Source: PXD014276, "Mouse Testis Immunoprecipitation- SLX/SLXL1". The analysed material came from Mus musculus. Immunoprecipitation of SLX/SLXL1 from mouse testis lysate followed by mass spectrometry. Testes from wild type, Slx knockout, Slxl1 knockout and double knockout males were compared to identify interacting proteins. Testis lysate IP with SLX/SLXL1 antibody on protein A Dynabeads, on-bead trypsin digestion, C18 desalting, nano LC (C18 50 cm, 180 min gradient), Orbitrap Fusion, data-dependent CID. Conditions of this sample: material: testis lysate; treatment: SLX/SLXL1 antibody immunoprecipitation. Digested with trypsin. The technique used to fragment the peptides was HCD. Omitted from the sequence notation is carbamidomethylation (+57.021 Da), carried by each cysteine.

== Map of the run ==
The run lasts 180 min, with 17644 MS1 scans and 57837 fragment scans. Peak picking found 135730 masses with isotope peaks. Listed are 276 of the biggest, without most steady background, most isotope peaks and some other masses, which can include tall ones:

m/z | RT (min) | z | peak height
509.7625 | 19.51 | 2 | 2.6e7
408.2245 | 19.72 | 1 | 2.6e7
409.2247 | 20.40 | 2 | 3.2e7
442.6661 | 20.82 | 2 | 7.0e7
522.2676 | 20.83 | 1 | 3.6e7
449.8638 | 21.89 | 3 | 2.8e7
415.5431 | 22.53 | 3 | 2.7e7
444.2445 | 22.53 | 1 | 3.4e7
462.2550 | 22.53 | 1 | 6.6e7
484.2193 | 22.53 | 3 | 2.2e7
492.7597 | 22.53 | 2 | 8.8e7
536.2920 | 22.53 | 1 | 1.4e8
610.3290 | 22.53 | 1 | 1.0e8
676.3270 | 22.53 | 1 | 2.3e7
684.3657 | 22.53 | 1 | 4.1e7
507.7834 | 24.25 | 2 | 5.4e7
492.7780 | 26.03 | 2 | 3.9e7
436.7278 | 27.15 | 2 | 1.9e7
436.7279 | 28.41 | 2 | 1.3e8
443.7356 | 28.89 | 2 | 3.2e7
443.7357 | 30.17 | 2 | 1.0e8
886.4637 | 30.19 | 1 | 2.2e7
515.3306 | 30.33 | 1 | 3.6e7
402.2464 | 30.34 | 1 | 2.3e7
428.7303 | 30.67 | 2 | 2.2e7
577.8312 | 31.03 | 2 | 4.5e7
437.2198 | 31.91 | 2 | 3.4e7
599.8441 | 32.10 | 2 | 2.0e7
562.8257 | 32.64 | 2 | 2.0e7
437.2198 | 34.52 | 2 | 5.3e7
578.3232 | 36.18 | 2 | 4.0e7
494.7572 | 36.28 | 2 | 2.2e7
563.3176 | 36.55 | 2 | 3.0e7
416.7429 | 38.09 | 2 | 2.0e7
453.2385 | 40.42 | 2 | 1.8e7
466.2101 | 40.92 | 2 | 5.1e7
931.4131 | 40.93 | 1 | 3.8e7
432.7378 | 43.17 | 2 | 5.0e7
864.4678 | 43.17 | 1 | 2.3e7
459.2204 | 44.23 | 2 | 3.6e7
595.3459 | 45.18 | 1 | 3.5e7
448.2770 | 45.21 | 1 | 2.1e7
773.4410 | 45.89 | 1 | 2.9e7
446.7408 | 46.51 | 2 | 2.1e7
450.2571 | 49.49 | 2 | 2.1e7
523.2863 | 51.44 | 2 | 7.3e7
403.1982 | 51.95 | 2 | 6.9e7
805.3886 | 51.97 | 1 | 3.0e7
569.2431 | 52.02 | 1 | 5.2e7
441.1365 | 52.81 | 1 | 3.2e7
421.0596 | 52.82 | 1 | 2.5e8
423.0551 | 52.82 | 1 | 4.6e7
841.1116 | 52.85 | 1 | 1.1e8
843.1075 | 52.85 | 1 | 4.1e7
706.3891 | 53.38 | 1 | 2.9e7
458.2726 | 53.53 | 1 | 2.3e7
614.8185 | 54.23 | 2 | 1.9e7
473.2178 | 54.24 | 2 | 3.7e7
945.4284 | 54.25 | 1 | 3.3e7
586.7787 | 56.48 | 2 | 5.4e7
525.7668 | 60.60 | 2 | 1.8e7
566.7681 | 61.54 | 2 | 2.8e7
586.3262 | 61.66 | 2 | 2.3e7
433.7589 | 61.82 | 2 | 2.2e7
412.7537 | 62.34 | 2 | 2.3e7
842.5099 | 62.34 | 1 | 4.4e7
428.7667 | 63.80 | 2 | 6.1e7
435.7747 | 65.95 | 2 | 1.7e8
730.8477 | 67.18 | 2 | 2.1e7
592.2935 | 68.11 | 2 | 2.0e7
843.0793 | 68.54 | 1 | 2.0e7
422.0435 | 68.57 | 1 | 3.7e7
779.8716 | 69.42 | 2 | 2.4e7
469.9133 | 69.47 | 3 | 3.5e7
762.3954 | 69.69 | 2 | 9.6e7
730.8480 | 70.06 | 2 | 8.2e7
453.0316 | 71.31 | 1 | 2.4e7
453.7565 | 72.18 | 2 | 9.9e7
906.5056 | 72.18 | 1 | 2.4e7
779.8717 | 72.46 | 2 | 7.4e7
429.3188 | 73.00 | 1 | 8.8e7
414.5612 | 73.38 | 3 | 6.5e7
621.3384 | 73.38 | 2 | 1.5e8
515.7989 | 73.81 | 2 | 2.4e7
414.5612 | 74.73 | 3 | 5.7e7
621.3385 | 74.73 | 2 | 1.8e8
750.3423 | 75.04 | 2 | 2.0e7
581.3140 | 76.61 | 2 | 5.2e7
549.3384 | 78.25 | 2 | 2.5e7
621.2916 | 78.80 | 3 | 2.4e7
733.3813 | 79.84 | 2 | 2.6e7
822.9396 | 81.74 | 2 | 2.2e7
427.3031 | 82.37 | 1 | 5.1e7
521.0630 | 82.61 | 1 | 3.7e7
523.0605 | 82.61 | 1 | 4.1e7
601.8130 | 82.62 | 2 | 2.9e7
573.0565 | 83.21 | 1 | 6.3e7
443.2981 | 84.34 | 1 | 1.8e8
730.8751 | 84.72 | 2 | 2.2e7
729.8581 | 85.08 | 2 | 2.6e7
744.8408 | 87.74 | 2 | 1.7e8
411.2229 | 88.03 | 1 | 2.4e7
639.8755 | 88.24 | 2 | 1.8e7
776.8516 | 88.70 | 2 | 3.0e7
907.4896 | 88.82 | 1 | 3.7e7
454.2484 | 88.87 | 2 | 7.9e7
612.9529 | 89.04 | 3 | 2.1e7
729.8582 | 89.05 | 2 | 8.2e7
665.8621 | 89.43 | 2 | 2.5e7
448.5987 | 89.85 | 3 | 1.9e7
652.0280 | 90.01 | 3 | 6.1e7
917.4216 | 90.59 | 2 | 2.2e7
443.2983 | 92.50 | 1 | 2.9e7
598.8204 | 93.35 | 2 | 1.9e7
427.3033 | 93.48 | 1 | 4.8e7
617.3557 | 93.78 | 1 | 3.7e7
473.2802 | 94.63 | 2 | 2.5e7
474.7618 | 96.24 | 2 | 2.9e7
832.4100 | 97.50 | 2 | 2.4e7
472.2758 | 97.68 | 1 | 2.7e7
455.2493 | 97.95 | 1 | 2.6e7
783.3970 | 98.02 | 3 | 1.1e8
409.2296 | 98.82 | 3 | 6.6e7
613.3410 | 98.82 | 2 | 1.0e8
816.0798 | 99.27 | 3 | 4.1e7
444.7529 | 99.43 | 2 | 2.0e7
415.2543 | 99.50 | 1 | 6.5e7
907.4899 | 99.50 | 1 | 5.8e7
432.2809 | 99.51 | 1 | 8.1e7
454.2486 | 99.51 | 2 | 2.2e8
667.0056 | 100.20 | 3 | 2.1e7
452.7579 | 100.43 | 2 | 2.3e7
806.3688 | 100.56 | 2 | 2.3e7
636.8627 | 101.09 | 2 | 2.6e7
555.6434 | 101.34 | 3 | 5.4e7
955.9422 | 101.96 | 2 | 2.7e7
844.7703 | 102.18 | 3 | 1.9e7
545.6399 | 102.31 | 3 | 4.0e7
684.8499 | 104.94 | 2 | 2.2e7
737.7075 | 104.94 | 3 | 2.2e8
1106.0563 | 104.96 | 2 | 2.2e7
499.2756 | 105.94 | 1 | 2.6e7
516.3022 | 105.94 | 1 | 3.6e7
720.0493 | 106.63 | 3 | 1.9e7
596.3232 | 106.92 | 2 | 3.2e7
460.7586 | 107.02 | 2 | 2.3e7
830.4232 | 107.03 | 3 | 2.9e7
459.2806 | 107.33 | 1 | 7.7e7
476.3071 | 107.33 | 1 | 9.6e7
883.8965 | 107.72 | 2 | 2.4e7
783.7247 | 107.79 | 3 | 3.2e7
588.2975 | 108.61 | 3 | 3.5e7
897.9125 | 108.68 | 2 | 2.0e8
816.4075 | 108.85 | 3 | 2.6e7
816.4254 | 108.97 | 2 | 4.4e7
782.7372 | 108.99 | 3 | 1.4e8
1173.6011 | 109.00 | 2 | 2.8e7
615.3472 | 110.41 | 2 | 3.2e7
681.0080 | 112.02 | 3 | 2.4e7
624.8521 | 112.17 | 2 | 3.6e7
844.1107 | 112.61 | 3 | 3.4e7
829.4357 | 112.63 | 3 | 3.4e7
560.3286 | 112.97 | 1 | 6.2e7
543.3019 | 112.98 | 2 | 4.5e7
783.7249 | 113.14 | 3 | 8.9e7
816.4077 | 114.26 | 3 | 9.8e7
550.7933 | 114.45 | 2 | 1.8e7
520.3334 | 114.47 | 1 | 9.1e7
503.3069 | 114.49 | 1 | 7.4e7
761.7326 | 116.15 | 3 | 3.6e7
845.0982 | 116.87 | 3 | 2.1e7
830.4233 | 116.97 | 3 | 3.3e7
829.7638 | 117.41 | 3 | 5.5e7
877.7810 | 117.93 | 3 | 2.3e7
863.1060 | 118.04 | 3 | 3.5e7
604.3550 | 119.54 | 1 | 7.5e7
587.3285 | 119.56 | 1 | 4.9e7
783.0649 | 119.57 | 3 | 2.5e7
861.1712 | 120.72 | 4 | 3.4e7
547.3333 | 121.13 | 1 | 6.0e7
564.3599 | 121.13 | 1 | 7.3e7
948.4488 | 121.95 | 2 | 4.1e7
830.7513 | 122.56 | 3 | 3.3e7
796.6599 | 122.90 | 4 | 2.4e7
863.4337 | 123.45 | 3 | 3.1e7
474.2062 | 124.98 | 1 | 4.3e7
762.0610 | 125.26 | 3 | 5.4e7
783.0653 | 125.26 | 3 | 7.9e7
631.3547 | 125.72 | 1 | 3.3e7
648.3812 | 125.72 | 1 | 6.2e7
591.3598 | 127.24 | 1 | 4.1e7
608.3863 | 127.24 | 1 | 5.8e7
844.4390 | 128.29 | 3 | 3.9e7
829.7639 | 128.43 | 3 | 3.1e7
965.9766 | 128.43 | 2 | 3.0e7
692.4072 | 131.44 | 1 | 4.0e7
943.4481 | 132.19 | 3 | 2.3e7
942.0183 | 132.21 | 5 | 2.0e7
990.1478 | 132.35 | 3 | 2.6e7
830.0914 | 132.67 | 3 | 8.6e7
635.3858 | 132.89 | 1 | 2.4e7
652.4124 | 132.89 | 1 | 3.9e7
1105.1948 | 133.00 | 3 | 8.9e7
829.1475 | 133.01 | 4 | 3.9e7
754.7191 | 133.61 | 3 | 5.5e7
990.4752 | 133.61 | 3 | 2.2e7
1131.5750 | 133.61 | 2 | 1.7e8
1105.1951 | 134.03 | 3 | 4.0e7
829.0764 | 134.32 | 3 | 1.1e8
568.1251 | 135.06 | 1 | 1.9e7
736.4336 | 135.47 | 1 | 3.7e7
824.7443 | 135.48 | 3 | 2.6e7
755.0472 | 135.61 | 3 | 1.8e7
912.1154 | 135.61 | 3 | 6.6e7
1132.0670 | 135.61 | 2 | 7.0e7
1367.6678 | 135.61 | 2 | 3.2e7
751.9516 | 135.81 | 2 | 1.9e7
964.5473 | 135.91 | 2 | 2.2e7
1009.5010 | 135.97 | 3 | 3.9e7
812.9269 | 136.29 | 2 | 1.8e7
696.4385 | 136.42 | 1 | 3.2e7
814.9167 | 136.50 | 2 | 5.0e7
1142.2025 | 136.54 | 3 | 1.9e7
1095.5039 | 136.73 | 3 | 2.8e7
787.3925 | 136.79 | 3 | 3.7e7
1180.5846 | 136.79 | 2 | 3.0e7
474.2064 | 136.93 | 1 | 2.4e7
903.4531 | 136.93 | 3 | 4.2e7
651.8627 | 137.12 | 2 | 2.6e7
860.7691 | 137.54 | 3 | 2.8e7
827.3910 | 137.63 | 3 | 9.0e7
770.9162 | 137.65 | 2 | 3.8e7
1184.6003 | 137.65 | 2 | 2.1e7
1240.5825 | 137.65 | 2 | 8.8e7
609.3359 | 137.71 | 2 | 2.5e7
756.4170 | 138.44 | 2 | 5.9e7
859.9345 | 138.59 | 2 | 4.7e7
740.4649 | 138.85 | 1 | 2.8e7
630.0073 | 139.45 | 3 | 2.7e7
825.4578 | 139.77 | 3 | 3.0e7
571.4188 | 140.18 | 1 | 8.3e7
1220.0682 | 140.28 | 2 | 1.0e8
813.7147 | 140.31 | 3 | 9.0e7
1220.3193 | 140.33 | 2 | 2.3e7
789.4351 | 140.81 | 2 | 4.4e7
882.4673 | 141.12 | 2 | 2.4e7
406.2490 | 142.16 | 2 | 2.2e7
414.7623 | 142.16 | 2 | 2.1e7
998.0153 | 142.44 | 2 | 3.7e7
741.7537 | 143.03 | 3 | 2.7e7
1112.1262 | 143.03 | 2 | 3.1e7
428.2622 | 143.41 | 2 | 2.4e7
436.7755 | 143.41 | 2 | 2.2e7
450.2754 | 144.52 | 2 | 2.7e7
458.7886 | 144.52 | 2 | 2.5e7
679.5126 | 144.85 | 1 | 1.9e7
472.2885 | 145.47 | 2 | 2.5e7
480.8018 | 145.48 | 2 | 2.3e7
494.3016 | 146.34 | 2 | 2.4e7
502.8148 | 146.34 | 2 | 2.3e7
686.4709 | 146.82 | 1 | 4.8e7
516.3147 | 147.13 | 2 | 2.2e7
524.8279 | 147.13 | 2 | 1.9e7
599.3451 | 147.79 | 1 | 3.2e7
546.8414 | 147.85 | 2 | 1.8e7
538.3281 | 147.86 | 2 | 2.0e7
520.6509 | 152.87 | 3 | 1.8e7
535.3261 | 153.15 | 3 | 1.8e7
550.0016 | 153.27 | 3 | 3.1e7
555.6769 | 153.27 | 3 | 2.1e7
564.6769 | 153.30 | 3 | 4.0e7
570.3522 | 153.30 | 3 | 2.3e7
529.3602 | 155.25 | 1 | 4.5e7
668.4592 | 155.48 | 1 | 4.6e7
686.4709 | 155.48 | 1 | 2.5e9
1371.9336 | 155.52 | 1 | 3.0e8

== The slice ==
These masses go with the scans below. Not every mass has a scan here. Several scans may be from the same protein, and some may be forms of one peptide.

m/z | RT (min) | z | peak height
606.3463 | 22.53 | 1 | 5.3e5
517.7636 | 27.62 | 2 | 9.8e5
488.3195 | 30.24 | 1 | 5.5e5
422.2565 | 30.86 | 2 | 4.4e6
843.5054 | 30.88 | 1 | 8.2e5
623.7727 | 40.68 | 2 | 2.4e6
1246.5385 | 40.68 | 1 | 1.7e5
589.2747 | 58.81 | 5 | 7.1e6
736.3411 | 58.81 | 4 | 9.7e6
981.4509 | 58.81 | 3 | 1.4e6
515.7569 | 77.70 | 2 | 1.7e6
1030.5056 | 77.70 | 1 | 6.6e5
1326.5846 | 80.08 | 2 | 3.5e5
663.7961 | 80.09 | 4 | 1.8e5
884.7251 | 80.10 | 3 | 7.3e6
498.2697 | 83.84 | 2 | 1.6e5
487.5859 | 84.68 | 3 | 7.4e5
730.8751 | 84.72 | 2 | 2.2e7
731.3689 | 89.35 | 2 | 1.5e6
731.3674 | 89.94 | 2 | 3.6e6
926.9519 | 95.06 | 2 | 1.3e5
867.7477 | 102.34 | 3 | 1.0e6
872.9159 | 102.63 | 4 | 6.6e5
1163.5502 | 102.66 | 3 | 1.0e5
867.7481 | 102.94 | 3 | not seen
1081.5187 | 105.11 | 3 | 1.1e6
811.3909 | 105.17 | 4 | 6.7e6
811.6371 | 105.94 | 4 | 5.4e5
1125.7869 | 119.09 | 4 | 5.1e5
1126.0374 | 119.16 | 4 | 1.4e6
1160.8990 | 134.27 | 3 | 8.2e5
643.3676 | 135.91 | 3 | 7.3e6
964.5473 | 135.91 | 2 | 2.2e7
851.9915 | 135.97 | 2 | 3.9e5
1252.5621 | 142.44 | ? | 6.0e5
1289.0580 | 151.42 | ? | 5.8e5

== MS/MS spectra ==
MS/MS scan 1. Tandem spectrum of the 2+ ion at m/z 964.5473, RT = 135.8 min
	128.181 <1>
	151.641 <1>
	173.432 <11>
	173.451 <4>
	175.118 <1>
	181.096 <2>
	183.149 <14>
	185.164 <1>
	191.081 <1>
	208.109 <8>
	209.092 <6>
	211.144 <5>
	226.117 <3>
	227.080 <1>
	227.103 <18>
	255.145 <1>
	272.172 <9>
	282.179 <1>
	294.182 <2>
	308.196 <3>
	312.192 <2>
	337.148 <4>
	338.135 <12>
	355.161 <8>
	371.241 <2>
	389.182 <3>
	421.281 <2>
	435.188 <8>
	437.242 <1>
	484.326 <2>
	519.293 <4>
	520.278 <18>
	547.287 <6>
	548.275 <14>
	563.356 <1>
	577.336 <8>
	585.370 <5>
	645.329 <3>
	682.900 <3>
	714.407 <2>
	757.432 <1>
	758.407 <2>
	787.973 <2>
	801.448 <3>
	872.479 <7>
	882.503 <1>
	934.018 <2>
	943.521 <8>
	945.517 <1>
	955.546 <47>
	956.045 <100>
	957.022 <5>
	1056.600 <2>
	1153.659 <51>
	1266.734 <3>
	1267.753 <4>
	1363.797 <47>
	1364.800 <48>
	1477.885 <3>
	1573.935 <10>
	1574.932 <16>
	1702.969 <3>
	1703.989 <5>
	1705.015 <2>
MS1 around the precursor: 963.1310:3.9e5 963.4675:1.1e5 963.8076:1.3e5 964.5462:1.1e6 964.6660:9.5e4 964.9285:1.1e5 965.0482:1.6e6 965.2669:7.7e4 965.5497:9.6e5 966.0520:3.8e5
Explained peaks:
175.118  y1
183.149  int PL-CO
208.109  b2-H2O
209.092  b2-NH3
211.144  int PL
226.117  b2
227.103  int PE
255.145  y2-NH3
272.172  y2
282.179  int PLA
308.196  int PLP
337.148  b3-H2O
338.135  b3-NH3
355.161  b3
371.241  y3
421.281  int PLPL
435.188  b4-NH3
437.242  int PEPL
484.326  y4
547.287  b5-H2O
548.275  b5-NH3
563.356  int PLPLAA
577.336  y11^2
585.370  y5
645.329  b6-NH3
714.407  y6
757.432  b7-H2O
758.407  b7-NH3
801.448  y7
872.479  b8
943.521  y9
955.546  precursor-H2O^2
956.045  precursor-NH3^2
1056.600  b10
1153.659  y11
1266.734  y12
1363.797  y13
1364.800  y13 iso1
1573.935  y15
1574.932  y15 iso1
1702.969  y16
Proposed sequence: QPEPLPLPLAASETLVPR (prob. 0.99)
Protein: Pericentriolar material 1 protein (Pcm1, Q9R0L6)

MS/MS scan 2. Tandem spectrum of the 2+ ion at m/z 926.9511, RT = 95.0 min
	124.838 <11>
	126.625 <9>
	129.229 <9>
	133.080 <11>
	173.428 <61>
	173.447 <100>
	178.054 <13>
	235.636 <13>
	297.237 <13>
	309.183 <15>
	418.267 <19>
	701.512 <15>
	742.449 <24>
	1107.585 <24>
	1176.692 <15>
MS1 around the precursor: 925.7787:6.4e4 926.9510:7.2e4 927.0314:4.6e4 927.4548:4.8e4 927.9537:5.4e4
Explained peaks:
418.267  y4
742.449  y7
1107.585  y10
Proposed sequence: SSDTNQLSYDPNIISAK (prob. 0.60); alternatively something unlisted (prob. 0.40)
Protein: Cation channel sperm-associated targeting subunit tau (C2cd6, A0A5F8MPU3), if the peptide is right

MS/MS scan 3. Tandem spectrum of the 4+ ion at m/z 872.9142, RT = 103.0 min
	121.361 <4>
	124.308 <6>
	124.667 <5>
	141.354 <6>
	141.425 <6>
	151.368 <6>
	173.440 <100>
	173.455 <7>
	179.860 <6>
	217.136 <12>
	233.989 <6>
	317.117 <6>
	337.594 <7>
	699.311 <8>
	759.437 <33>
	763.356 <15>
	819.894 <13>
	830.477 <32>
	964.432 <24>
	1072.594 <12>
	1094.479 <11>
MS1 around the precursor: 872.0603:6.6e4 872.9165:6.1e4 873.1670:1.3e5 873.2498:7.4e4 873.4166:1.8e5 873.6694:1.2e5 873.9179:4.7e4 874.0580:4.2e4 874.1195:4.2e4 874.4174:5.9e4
Explained peaks:
217.136  a2
759.437  y7
763.356  b13^2
819.894  b14^2
830.477  y8
964.432  b16^2
1072.594  y10
Proposed sequence: MIEEEQKNHLSGEICEMQTEELAGNSQILK (prob. 0.60); alternatively something unlisted (prob. 0.40)
Protein: Pericentriolar material 1 protein (Pcm1, Q9R0L6), if the peptide is right

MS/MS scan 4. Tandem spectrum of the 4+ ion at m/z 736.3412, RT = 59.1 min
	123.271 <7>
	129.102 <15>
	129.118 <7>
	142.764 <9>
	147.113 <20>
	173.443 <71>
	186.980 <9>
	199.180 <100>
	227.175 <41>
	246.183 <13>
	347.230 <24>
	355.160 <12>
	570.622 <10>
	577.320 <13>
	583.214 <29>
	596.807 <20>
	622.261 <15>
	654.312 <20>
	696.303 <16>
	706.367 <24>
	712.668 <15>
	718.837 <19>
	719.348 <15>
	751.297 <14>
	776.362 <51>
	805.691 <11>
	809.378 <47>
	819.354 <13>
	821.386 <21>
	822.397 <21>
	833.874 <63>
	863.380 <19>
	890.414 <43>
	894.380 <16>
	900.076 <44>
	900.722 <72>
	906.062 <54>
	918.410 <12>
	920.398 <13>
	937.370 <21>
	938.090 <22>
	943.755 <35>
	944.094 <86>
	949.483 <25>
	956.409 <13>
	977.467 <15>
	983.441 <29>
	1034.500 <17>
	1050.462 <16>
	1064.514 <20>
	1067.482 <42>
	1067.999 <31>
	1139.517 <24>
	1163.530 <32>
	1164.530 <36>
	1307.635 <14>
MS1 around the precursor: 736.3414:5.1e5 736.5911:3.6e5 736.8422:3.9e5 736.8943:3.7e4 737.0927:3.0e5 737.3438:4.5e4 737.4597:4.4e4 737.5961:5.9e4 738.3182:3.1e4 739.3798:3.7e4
Explained peaks:
129.102  y1-H2O
147.113  y1
199.180  a2
227.175  b2
246.183  y2
347.230  y3
355.160  int PAGE
577.320  y5
596.807  y10^2
654.312  y11^2
706.367  y6
718.837  y12^2
776.362  y13^2
805.691  y22^3
809.378  b8
821.386  y7
833.874  y14^2
890.414  y15^2
906.062  y25^3
943.755  y26^3
944.094  y26^3 iso1
949.483  y8
977.467  b10
983.441  y17^2
1034.500  b11
1064.514  y9
1067.482  y19^2
1139.517  y21^2
1163.530  b12
1164.530  b12 iso1
1307.635  y11
Proposed sequence: ILEGDHGSPAGEIDDEDKDKDETETVK (prob. 0.99)
Protein: Pericentriolar material 1 protein (Pcm1, Q9R0L6)

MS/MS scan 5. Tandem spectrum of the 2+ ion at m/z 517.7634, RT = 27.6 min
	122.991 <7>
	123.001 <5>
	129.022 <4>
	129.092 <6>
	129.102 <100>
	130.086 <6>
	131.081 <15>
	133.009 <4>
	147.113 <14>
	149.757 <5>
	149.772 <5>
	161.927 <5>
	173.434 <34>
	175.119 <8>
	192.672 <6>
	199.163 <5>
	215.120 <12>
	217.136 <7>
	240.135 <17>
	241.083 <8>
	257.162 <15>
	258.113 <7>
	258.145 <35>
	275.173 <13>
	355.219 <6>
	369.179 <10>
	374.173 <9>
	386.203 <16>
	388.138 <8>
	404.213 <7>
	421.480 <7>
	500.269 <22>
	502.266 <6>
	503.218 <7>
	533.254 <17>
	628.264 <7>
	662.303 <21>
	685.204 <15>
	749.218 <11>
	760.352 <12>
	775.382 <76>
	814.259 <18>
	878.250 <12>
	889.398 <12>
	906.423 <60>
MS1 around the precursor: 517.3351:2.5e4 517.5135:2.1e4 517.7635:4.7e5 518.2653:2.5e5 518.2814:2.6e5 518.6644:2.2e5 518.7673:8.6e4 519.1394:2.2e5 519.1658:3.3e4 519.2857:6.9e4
Explained peaks:
129.102  y1-H2O
130.086  y1-NH3
147.113  y1
257.162  y2-H2O
258.145  y2-NH3
275.173  y2
355.219  b3-H2O
374.173  int MIE
386.203  y3-H2O
404.213  y3
502.266  b4
503.218  int MIEE
533.254  y4
662.303  y5
760.352  b6
775.382  y6
889.398  y7-NH3
906.423  y7
Proposed sequence: KMIEEEQK (prob. 0.99)
Protein: Pericentriolar material 1 protein (Pcm1, Q9R0L6)

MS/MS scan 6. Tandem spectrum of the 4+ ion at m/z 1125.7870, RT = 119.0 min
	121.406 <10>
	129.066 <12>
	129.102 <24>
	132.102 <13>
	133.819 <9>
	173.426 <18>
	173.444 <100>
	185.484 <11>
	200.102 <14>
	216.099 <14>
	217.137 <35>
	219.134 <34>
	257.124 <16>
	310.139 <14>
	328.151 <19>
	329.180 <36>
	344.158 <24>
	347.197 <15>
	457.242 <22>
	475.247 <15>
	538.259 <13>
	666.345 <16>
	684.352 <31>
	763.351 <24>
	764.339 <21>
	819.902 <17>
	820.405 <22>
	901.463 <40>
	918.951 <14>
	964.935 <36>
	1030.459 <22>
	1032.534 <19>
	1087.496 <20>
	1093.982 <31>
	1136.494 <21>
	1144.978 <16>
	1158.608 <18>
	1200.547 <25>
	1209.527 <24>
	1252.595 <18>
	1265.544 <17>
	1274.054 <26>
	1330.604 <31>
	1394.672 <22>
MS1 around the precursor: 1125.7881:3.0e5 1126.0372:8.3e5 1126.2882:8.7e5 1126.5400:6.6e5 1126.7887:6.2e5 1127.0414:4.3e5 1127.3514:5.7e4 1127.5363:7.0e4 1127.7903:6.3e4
Explained peaks:
132.102  y1
217.137  a2
219.134  y2
257.124  int GAQ
310.139  int PET-H2O
328.151  int PET
329.180  y3-H2O
344.158  int GAQS
347.197  y3
457.242  y5-H2O
475.247  y5
763.351  b13^2
819.902  b14^2
820.405  b14^2 iso1
901.463  y9
1093.982  b18^2
1158.608  y11
1200.547  b31^3
1252.595  b10
Proposed sequence: MIEEEQKNHLSGEICEMQTEELAGNSQILKEPETVGAQSI (prob. 0.90)
Protein: Pericentriolar material 1 protein (Pcm1, Q9R0L6)

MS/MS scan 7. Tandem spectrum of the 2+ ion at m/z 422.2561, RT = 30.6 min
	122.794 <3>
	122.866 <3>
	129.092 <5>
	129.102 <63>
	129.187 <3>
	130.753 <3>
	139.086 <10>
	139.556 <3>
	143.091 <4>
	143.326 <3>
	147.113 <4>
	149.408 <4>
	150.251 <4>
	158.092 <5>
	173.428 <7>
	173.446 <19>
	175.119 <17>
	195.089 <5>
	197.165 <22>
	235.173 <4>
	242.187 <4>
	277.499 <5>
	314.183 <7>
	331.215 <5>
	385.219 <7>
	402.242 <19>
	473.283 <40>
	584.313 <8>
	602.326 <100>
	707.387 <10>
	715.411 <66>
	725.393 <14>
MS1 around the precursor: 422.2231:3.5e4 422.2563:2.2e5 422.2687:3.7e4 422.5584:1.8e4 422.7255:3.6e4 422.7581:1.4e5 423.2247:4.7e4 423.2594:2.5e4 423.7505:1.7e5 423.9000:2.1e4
Explained peaks:
158.092  y1-NH3
175.119  y1
242.187  b2
314.183  y3-NH3
385.219  y4-NH3
402.242  y4
473.283  y5
584.313  y6-H2O
602.326  y6
715.411  y7
Proposed sequence: KIEAAGVR (prob. 0.99)
Protein: Pericentriolar material 1 protein (Pcm1, Q9R0L6)

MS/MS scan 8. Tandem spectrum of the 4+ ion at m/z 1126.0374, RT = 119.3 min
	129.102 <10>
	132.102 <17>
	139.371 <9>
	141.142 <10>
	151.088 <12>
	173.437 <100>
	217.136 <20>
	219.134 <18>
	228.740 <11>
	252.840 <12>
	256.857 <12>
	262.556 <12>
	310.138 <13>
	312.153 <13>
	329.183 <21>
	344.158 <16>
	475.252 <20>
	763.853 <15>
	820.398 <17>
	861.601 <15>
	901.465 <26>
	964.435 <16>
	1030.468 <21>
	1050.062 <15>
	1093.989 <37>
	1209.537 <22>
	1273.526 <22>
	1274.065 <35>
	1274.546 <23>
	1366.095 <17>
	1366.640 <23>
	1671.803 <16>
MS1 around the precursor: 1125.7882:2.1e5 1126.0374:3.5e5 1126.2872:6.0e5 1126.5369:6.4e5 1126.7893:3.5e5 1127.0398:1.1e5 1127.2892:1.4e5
Explained peaks:
132.102  y1
217.136  a2
219.134  y2
329.183  y3-H2O
344.158  int GAQS
475.252  y5
901.465  y9
964.435  b16^2
1093.989  b18^2
Proposed sequence: MIEEEQKNHLSGEICEMQTEELAGNSQILKEPETVGAQSI picked at isotope +1 (prob. 0.55); alternatively something unlisted (prob. 0.45)
Protein: Pericentriolar material 1 protein (Pcm1, Q9R0L6), if the peptide is right

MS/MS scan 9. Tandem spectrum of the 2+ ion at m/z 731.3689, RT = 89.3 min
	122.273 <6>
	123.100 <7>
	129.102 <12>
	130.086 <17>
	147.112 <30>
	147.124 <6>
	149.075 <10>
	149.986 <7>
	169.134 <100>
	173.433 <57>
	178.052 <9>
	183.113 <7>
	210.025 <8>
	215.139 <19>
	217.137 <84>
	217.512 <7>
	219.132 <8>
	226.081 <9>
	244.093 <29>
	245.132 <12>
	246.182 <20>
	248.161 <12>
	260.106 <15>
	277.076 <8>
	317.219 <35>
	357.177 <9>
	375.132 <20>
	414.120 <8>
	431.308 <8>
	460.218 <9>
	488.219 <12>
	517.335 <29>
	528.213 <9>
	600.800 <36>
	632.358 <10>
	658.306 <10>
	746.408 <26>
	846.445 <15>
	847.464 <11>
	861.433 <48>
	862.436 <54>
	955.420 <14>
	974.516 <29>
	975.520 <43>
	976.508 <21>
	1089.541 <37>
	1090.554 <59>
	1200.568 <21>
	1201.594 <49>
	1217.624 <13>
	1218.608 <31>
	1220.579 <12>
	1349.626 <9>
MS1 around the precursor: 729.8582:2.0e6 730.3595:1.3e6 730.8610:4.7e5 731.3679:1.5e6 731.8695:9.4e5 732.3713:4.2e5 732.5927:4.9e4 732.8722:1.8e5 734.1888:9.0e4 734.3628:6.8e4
Explained peaks:
129.102  y1-H2O
130.086  y1-NH3
147.112  y1
217.137  a2
245.132  b2
246.182  y2
317.219  y3
357.177  int QDL
375.132  int MQD
488.219  b4
517.335  y5
632.358  y6
746.408  y7
861.433  y8
974.516  y9
1089.541  y10
1200.568  y11-NH3
Proposed sequence: LMQDLDNN[Deamidated]SIAVK (prob. 0.90); alternatively LMQDLDN[Deamidated]NSIAVK (prob. 0.10)
Protein: Pericentriolar material 1 protein (Pcm1, Q9R0L6)

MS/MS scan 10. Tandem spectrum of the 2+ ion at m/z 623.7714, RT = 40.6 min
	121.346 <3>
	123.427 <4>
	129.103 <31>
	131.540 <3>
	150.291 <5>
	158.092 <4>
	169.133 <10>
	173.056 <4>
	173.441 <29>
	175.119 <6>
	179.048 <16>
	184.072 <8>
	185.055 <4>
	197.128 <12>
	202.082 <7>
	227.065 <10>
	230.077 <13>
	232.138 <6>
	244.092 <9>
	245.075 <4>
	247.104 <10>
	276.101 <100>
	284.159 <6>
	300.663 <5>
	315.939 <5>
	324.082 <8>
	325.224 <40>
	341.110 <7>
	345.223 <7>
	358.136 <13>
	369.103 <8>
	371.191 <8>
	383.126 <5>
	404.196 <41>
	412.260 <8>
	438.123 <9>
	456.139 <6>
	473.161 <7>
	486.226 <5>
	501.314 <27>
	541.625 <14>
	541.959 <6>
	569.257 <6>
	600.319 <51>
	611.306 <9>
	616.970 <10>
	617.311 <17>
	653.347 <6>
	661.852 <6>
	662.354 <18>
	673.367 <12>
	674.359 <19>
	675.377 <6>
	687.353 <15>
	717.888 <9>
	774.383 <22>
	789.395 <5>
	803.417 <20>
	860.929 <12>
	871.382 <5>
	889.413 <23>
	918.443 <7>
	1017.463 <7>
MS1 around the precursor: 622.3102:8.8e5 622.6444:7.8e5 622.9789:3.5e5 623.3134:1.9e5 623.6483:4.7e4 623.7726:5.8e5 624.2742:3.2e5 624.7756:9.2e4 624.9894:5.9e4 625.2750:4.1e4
Explained peaks:
169.133  int PV-CO
179.048  y1
197.128  int PV
202.082  a2
230.077  b2
244.092  int DQ
276.101  y2
284.159  int SPV
300.663  y5^2
325.224  int PVK
341.110  b3-NH3
358.136  b3
371.191  int SSPV
404.196  y3
456.139  b4-NH3
473.161  b4
486.226  b9^2
600.319  y5
687.353  y6
774.383  y7
889.413  y8
1017.463  y9
Proposed sequence: NDQDSSPVKPC (prob. 0.99)
Protein: Pericentriolar material 1 protein (Pcm1, Q9R0L6)

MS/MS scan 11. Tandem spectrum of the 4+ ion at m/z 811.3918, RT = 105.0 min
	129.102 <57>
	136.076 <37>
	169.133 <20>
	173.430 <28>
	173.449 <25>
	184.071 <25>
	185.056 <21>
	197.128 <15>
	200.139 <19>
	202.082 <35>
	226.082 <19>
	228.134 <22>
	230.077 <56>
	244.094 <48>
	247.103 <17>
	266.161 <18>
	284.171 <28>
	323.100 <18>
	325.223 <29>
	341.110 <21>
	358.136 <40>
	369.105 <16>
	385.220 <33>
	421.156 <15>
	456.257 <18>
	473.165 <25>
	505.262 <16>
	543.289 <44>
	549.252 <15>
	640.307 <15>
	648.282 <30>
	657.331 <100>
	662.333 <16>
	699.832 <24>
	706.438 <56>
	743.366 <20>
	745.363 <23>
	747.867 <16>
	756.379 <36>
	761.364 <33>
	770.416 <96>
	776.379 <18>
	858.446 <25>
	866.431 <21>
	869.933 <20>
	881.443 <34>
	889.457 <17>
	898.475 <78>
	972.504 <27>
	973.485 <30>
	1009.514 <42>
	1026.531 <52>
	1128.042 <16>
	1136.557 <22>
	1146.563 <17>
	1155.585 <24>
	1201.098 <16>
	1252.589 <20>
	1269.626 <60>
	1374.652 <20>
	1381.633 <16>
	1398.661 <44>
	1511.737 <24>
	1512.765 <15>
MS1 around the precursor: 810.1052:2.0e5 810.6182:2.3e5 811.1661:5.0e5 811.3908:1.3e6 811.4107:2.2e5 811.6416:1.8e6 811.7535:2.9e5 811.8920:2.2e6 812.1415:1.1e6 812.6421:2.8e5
Against scan 10, this peptide measures about 1996.01 Da heavier. Shared peaks include scan 10's b2, b3 and b4.
Explained peaks:
129.102  y1-H2O
136.076  immonium Y
169.133  int PV-CO
197.128  int PV
200.139  int LN-CO
202.082  a2
228.134  int LN
230.077  b2
244.094  int DQ
266.161  y2-H2O
284.171  y2
325.223  int PVK
341.110  b3-NH3
358.136  b3
385.220  y3
421.156  int PCY
456.257  y4
473.165  b4
505.262  y9-NH3^2
543.289  y5
549.252  int KPCY
640.307  y6-NH3
648.282  int PCYLN
657.331  y6
699.832  y12^2
747.867  y13-NH3^2
756.379  y13^2
761.364  int PCYLNI
770.416  y7
869.933  y15^2
881.443  y8-NH3
898.475  y8
1009.514  y9-NH3
1026.531  y9
1128.042  y19-NH3^2
1136.557  y19^2
1155.585  y10
1252.589  y11-NH3
1269.626  y11
1381.633  y12-NH3
1398.661  y12
1511.737  y13
Proposed sequence: NDQDSSPVKPCYLNILENEQQLNSATHK (prob. 0.99)
Protein: Pericentriolar material 1 protein (Pcm1, Q9R0L6)

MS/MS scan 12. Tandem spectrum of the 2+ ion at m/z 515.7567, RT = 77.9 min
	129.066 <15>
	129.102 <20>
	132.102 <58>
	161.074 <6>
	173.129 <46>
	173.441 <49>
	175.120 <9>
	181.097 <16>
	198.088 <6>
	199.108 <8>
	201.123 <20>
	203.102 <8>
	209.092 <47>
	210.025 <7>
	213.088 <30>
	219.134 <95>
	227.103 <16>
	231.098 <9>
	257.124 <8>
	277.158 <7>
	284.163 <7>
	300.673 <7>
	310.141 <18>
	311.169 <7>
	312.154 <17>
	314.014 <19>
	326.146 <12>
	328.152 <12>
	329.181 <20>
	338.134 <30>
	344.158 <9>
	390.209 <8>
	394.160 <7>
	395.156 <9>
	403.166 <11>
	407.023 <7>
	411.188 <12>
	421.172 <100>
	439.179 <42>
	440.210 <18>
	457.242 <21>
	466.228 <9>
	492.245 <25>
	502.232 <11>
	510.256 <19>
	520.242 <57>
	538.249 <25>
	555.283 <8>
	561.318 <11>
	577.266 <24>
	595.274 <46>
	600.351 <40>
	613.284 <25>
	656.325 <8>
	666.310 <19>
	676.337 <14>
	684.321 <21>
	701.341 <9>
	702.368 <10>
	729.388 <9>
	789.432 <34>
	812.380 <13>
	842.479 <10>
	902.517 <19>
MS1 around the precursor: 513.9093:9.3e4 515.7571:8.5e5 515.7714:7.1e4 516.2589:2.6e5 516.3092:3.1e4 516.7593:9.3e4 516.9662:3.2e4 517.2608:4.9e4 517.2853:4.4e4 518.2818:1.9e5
Explained peaks:
132.102  y1
199.108  a2
201.123  y2-H2O
209.092  b2-H2O
219.134  y2
227.103  b2
257.124  int GAQ
328.152  a3
329.181  y3-H2O
338.134  b3-H2O
344.158  int GAQS
439.179  b4-H2O
457.242  y5-H2O
538.249  b5-H2O
595.274  b6-H2O
613.284  b6
656.325  a7
666.310  b7-H2O
684.321  b7
812.380  b8
Proposed sequence: EPETVGAQSI (prob. 0.99)
Protein: Pericentriolar material 1 protein (Pcm1, Q9R0L6)

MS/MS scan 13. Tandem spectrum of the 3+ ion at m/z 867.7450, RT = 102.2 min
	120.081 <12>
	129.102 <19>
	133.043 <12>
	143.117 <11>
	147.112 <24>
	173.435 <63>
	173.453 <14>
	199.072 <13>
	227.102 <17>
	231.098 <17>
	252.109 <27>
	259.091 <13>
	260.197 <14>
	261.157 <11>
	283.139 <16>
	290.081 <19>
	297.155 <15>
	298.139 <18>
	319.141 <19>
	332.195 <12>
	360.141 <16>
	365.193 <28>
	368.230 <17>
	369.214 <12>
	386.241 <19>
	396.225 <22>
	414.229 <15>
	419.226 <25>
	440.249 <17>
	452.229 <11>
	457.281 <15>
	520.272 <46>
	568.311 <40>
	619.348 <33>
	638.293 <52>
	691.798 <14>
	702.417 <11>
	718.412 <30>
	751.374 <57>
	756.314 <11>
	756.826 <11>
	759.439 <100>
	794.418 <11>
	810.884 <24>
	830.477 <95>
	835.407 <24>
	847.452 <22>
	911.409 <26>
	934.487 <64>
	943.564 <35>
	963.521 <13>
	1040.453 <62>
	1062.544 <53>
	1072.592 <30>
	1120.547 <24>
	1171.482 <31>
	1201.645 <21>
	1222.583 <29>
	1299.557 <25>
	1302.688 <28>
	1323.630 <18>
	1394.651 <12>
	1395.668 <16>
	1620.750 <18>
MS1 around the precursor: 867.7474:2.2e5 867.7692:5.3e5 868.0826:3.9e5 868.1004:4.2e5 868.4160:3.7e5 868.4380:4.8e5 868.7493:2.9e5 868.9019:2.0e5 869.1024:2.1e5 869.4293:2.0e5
Explained peaks:
129.102  y1-H2O
133.043  immonium C(cam)
147.112  y1
231.098  int TE
252.109  b2
259.091  int EE
260.197  y2
290.081  int CE
360.141  int TEE
365.193  b3
452.229  b4
638.293  b6
691.798  b12-H2O^2
702.417  y6
751.374  b7
756.314  b13-H2O^2
759.439  y7
830.477  y8
911.409  b8
943.564  y9
1040.453  b9
1072.592  y10
1171.482  b10
1201.645  y11
1299.557  b11
1302.688  y12
Proposed sequence: NHLSGEICEMQTEELAGNSQILK (prob. 0.99)
Protein: Pericentriolar material 1 protein (Pcm1, Q9R0L6)
Probable co-eluting peptide: GIGSVPASLAQPEATCGASEVVTSGQK [z=3] - y3 332.195, y4 419.226, y5 520.272, y7 718.412, y8 847.452, y9 934.487, y11 1062.544, y12 1222.583, y13 1323.630, y16 1620.750

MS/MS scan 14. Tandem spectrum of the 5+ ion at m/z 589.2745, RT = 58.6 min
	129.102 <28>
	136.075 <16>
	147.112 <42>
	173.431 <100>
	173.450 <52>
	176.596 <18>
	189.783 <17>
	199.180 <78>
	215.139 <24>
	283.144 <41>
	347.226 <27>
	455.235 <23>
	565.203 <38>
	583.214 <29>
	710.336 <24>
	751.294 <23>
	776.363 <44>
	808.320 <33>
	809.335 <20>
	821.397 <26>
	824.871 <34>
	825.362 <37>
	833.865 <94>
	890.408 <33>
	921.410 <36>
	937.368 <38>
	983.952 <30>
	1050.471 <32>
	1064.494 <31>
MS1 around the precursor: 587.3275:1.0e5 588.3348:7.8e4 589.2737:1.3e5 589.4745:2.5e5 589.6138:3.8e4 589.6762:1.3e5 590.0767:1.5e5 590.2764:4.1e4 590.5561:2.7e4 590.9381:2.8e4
The same neutral mass as scan 4, in a different charge state. Shared peaks include scan 4's y1, y3, y7, y9, y13^2, y14^2 and y15^2.
Explained peaks:
129.102  y1-H2O
147.112  y1
199.180  a2
347.226  y3
710.336  y12-NH3^2
776.363  y13^2
821.397  y7
824.871  y14-H2O^2
825.362  y14-NH3^2
833.865  y14^2
890.408  y15^2
1064.494  y9
Proposed sequence: ILEGDHGSPAGEIDDEDKDKDETETVK (prob. 0.90)
Protein: Pericentriolar material 1 protein (Pcm1, Q9R0L6)

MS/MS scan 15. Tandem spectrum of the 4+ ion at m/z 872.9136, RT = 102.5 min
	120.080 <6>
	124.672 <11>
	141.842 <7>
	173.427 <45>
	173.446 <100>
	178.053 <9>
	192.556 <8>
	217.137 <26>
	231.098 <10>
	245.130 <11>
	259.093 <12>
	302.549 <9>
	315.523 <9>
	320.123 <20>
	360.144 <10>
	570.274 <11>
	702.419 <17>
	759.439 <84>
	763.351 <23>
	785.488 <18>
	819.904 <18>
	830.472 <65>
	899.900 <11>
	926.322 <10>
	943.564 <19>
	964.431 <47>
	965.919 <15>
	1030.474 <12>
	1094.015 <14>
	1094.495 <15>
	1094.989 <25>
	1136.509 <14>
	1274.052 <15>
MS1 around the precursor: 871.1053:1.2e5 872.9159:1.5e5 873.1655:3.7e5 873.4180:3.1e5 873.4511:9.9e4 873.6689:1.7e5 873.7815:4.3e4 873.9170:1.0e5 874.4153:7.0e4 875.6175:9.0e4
Against scan 13, the neutral mass is about 887.41 Da heavier. Shared peaks include that scan's y6, y7, y8 and y9.
Explained peaks:
217.137  a2
231.098  int TE
245.130  b2
259.093  int EE
360.144  int TEE
702.419  y6
759.439  y7
763.351  b13^2
819.904  b14^2
830.472  y8
899.900  b15^2
943.564  y9
964.431  b16^2
Proposed sequence: MIEEEQKNHLSGEICEMQTEELAGNSQILK (prob. 0.90)
Protein: Pericentriolar material 1 protein (Pcm1, Q9R0L6)

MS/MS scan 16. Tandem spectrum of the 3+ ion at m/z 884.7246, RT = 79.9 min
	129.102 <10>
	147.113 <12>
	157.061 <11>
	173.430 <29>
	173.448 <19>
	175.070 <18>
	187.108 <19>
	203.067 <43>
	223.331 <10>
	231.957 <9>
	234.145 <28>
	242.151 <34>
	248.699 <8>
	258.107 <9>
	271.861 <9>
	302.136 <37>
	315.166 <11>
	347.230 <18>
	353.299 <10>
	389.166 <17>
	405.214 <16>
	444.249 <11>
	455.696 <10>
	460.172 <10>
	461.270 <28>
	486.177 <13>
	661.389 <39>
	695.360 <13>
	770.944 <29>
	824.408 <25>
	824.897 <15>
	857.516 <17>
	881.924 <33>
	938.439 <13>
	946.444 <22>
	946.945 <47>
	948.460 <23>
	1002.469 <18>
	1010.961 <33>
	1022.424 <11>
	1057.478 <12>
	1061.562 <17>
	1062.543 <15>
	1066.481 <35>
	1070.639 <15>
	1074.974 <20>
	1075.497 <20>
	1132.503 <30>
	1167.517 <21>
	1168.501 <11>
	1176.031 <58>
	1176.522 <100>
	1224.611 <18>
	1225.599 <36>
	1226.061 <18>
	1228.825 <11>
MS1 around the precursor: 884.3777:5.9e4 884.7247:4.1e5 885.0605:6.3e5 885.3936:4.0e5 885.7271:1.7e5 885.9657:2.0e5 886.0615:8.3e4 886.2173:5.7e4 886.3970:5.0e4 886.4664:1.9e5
Explained peaks:
129.102  y1-H2O
147.113  y1
175.070  a2
187.108  int VS
203.067  b2
234.145  y2
258.107  int QE
302.136  b3
315.166  int SIN
347.230  y3
389.166  b4
444.249  y4-NH3
460.172  int SDQE
461.270  y4
486.177  b5-H2O
661.389  y6
695.360  y12^2
824.408  y14^2
857.516  y8
881.924  y15^2
946.444  y16^2
946.945  y16^2 iso1
1010.961  y17^2
1066.481  y18-NH3^2
1074.974  y18^2
1132.503  y19^2
1167.517  y20-NH3^2
1176.031  y20^2
1176.522  y20^2 iso1
Proposed sequence: SDVSDQEEDEESERCPVSINLSK (prob. 0.99)
Protein: Pericentriolar material 1 protein (Pcm1, Q9R0L6)

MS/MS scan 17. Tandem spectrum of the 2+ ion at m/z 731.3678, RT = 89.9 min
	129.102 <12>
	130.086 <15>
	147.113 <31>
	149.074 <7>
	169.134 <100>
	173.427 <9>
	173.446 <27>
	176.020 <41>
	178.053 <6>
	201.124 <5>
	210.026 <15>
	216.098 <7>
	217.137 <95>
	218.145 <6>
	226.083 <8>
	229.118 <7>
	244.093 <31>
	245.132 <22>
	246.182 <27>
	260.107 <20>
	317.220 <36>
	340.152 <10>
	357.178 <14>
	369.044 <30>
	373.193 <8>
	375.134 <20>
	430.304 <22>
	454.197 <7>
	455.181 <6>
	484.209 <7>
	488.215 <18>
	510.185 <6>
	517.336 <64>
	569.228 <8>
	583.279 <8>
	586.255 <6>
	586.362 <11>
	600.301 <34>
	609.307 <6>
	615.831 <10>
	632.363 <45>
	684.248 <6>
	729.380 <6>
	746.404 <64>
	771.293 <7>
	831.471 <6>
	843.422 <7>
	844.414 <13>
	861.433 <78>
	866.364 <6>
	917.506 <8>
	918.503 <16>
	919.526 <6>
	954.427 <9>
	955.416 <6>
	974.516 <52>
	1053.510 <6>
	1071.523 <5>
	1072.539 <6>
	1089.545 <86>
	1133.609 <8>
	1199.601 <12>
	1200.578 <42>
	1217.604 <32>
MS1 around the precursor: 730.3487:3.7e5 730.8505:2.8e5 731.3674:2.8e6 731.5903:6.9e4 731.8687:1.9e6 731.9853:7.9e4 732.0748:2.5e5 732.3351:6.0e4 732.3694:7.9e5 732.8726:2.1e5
The same precursor as scan 9. Recurring here: that scan's y2, y3, y5, y6, y7, y8, y9 and y10.
Explained peaks:
129.102  y1-H2O
130.086  y1-NH3
147.113  y1
201.124  int SI
216.098  int QD-CO
217.137  a2
229.118  int DL
244.093  int QD
245.132  b2
246.182  y2
260.107  int MQ
317.220  y3
357.178  int QDL
373.193  b3
375.134  int MQD
430.304  y4
488.215  b4
517.336  y5
600.301  y11-H2O^2
609.307  y11^2
632.363  y6
729.380  y7-NH3
746.404  y7
843.422  y8-H2O
844.414  y8-NH3
861.433  y8
974.516  y9
1089.545  y10
1199.601  y11-H2O
1200.578  y11-NH3
1217.604  y11
Proposed sequence: LMQDLDNN[Deamidated]SIAVK (prob. 0.95)
Protein: Pericentriolar material 1 protein (Pcm1, Q9R0L6)

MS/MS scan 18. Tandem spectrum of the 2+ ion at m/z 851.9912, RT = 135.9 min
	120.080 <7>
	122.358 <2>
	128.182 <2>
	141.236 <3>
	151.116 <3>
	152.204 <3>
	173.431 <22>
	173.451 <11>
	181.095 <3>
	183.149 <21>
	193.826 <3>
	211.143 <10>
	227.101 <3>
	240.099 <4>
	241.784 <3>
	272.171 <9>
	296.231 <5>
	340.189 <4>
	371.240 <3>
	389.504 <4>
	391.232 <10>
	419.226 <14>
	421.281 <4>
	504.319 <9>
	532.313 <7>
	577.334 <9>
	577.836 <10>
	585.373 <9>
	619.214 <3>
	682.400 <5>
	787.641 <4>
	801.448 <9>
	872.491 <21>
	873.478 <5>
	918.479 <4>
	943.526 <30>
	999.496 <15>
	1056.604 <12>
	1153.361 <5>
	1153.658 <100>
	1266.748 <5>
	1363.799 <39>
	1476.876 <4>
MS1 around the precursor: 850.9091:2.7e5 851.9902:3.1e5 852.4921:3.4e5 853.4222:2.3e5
Relative to scan 1, the neutral mass is about 225.11 Da lighter. The peaks in common include that scan's y3, y5, y7, y9, y11, y11^2, y12 and y13.
Explained peaks:
183.149  int PL-CO
211.143  int PL
227.101  b2
272.171  y2
340.189  b3
371.240  y3
419.226  b4-H2O
421.281  int PLPL
532.313  b5-H2O
577.334  y11^2
577.836  y11^2 iso1
585.373  y5
682.400  y13^2
801.448  y7
872.491  y8
943.526  y9
1056.604  y10
1153.658  y11
1266.748  y12
1363.799  y13
1476.876  y14
Proposed sequence: EPLPLPLAASETLVPR (prob. 0.99)
Protein: Pericentriolar material 1 protein (Pcm1, Q9R0L6)

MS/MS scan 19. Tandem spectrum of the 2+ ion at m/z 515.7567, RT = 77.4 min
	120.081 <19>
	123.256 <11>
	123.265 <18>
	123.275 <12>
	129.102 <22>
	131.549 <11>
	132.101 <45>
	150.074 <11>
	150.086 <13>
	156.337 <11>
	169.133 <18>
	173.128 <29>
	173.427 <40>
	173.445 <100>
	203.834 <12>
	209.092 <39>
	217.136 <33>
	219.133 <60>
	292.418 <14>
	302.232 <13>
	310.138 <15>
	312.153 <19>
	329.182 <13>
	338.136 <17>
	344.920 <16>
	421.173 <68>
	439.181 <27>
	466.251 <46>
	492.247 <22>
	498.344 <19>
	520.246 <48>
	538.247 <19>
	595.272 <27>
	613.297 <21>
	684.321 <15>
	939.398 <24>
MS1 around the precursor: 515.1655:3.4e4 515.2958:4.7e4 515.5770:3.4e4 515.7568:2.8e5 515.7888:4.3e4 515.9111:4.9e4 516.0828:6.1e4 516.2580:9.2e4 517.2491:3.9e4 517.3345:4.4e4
Same precursor as scan 12. Shared peaks include scan 12's b7, y1 and y2.
Explained peaks:
132.101  y1
209.092  b2-H2O
219.133  y2
329.182  y3-H2O
338.136  b3-H2O
439.181  b4-H2O
538.247  b5-H2O
595.272  b6-H2O
684.321  b7
Proposed sequence: EPETVGAQSI (prob. 0.90)
Protein: Pericentriolar material 1 protein (Pcm1, Q9R0L6)

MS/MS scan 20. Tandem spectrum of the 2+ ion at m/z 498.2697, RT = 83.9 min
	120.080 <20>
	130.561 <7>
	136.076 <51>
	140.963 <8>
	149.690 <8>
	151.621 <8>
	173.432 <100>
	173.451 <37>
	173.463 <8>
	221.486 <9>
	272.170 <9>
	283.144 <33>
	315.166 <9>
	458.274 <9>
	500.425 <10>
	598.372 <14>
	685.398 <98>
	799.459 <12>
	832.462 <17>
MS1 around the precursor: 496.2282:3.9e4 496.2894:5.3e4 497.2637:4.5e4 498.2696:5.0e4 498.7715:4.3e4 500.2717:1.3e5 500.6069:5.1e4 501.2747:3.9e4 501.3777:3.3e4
Explained peaks:
120.080  immonium F
136.076  immonium Y
272.170  y2
283.144  a2
315.166  int SVQ
598.372  y5
685.398  y6
832.462  y7
Proposed sequence: YFSVQVPR (prob. 0.99)
Protein: Cation channel sperm-associated targeting subunit tau (C2cd6, A0A5F8MPU3)

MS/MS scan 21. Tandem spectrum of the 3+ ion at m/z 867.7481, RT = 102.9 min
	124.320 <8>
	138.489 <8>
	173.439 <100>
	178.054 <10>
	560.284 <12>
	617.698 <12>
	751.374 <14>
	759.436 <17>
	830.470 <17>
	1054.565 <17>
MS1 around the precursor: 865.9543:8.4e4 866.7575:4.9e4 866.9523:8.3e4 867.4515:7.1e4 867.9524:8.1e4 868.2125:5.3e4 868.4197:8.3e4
The same precursor as scan 13. The peaks in common include that scan's b7, y7 and y8.
Explained peaks:
751.374  b7
759.436  y7
830.470  y8
Proposed sequence: NHLSGEICEMQTEELAGNSQILK (prob. 0.60); alternatively something unlisted (prob. 0.40)
Protein: Pericentriolar material 1 protein (Pcm1, Q9R0L6), if the peptide is right

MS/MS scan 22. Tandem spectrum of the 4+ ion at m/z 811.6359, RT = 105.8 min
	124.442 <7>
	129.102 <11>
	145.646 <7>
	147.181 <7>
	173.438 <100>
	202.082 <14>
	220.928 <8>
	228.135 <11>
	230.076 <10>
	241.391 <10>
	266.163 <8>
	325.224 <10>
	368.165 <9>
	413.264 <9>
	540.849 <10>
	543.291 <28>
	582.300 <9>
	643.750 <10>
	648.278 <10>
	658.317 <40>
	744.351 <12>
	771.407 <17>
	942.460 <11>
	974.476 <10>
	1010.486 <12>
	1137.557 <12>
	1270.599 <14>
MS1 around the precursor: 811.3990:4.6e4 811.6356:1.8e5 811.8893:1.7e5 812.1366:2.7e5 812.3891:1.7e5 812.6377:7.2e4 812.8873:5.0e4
Relative to scan 11, the neutral mass is about 0.98 Da heavier. The peaks in common include scan 11's b2 and y5. Shifted by that mass: scan 11's y6 to 658.317, y7 to 771.407, y11 to 1270.599.
Explained peaks:
129.102  y1-H2O
202.082  a2
230.076  b2
266.163  y2-H2O
325.224  int PVK
543.291  y5
648.278  int PCYLN
658.317  y6
771.407  y7
1010.486  y9-NH3
1270.599  y11
Proposed sequence: NDQDSSPVKPCYLNILENEQQLN[Deamidated]SATHK (prob. 0.60); alternatively something unlisted (prob. 0.40)
Protein: Pericentriolar material 1 protein (Pcm1, Q9R0L6), if the peptide is right

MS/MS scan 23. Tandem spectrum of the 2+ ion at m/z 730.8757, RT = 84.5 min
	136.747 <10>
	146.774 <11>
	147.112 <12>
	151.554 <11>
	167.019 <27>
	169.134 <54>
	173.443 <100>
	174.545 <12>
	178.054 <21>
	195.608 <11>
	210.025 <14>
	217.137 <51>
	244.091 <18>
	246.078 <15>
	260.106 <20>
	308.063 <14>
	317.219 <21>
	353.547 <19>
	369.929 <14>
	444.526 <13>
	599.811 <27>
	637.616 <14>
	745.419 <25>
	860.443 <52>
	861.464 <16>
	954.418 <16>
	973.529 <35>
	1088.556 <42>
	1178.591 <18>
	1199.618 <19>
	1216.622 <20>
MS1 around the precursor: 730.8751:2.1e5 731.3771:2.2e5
Relative to scan 17, the neutral mass is about 0.98 Da lighter. Recurring here: scan 17's y1 and y3. Shifted by that mass: that scan's y7 to 745.419, y8 to 860.443, y9 to 973.529, y10 to 1088.556, y11 to 1216.622.
Explained peaks:
147.112  y1
217.137  a2
317.219  y3
599.811  y11-H2O^2
745.419  y7
860.443  y8
973.529  y9
1088.556  y10
1216.622  y11
Proposed sequence: LMQDLDNNSIAVK (prob. 0.99)
Protein: Pericentriolar material 1 protein (Pcm1, Q9R0L6)

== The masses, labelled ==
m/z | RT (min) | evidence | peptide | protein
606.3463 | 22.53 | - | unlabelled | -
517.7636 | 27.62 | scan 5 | KMIEEEQK | Pcm1
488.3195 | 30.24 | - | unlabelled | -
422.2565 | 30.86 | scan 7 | KIEAAGVR | Pcm1
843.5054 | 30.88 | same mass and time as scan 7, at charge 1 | KIEAAGVR | Pcm1
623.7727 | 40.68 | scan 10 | NDQDSSPVKPC | Pcm1
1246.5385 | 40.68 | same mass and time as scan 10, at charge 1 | NDQDSSPVKPC | Pcm1
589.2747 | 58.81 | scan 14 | ILEGDHGSPAGEIDDEDKDKDETETVK | Pcm1
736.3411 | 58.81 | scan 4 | ILEGDHGSPAGEIDDEDKDKDETETVK | Pcm1
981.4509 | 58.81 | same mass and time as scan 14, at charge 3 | ILEGDHGSPAGEIDDEDKDKDETETVK | Pcm1
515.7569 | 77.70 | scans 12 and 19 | EPETVGAQSI | Pcm1
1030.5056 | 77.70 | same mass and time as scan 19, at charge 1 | EPETVGAQSI | Pcm1
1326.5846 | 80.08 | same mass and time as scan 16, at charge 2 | SDVSDQEEDEESERCPVSINLSK | Pcm1
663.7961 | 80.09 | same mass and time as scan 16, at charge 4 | SDVSDQEEDEESERCPVSINLSK | Pcm1
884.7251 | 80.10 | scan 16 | SDVSDQEEDEESERCPVSINLSK | Pcm1
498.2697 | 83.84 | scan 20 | YFSVQVPR | C2cd6
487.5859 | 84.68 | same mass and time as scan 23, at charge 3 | LMQDLDNNSIAVK | Pcm1
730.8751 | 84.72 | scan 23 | LMQDLDNNSIAVK | Pcm1
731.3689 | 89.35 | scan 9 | LMQDLDNN[Deamidated]SIAVK (site uncertain) | Pcm1
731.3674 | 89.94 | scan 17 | LMQDLDNN[Deamidated]SIAVK | Pcm1
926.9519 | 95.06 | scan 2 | SSDTNQLSYDPNIISAK (uncertain) | C2cd6, if the peptide is right
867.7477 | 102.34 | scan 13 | NHLSGEICEMQTEELAGNSQILK | Pcm1
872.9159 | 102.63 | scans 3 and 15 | MIEEEQKNHLSGEICEMQTEELAGNSQILK | Pcm1
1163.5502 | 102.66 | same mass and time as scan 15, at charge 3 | MIEEEQKNHLSGEICEMQTEELAGNSQILK | Pcm1
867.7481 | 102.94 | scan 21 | NHLSGEICEMQTEELAGNSQILK (uncertain) | Pcm1, if the peptide is right
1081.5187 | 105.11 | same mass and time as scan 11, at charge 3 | NDQDSSPVKPCYLNILENEQQLNSATHK | Pcm1
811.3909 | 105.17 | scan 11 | NDQDSSPVKPCYLNILENEQQLNSATHK | Pcm1
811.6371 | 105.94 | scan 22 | NDQDSSPVKPCYLNILENEQQLN[Deamidated]SATHK (uncertain) | Pcm1, if the peptide is right
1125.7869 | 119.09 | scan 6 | MIEEEQKNHLSGEICEMQTEELAGNSQILKEPETVGAQSI | Pcm1
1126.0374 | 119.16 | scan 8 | MIEEEQKNHLSGEICEMQTEELAGNSQILKEPETVGAQSI picked at isotope +1 (uncertain) | Pcm1, if the peptide is right
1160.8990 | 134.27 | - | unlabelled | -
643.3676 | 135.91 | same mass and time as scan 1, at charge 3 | QPEPLPLPLAASETLVPR | Pcm1
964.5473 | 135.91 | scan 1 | QPEPLPLPLAASETLVPR | Pcm1
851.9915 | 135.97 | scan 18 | EPLPLPLAASETLVPR | Pcm1
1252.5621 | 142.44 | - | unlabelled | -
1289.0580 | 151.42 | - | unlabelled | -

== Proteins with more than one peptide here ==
- Scans 1, 4, 5, 6, 7, 9, 10, 11, 12, 13, 14, 15, 16, 17, 18, 19 and 23: 13 peptides of Pericentriolar material 1 protein (Pcm1, Q9R0L6). These scans cover residues 1687-1699, 1705-1712, 1722-1748, 1766-1788, 1863-1890, 1901-1918 and 1985-2025 of its 2025 residues. Scans 3, 8, 21 and 22 may belong here too.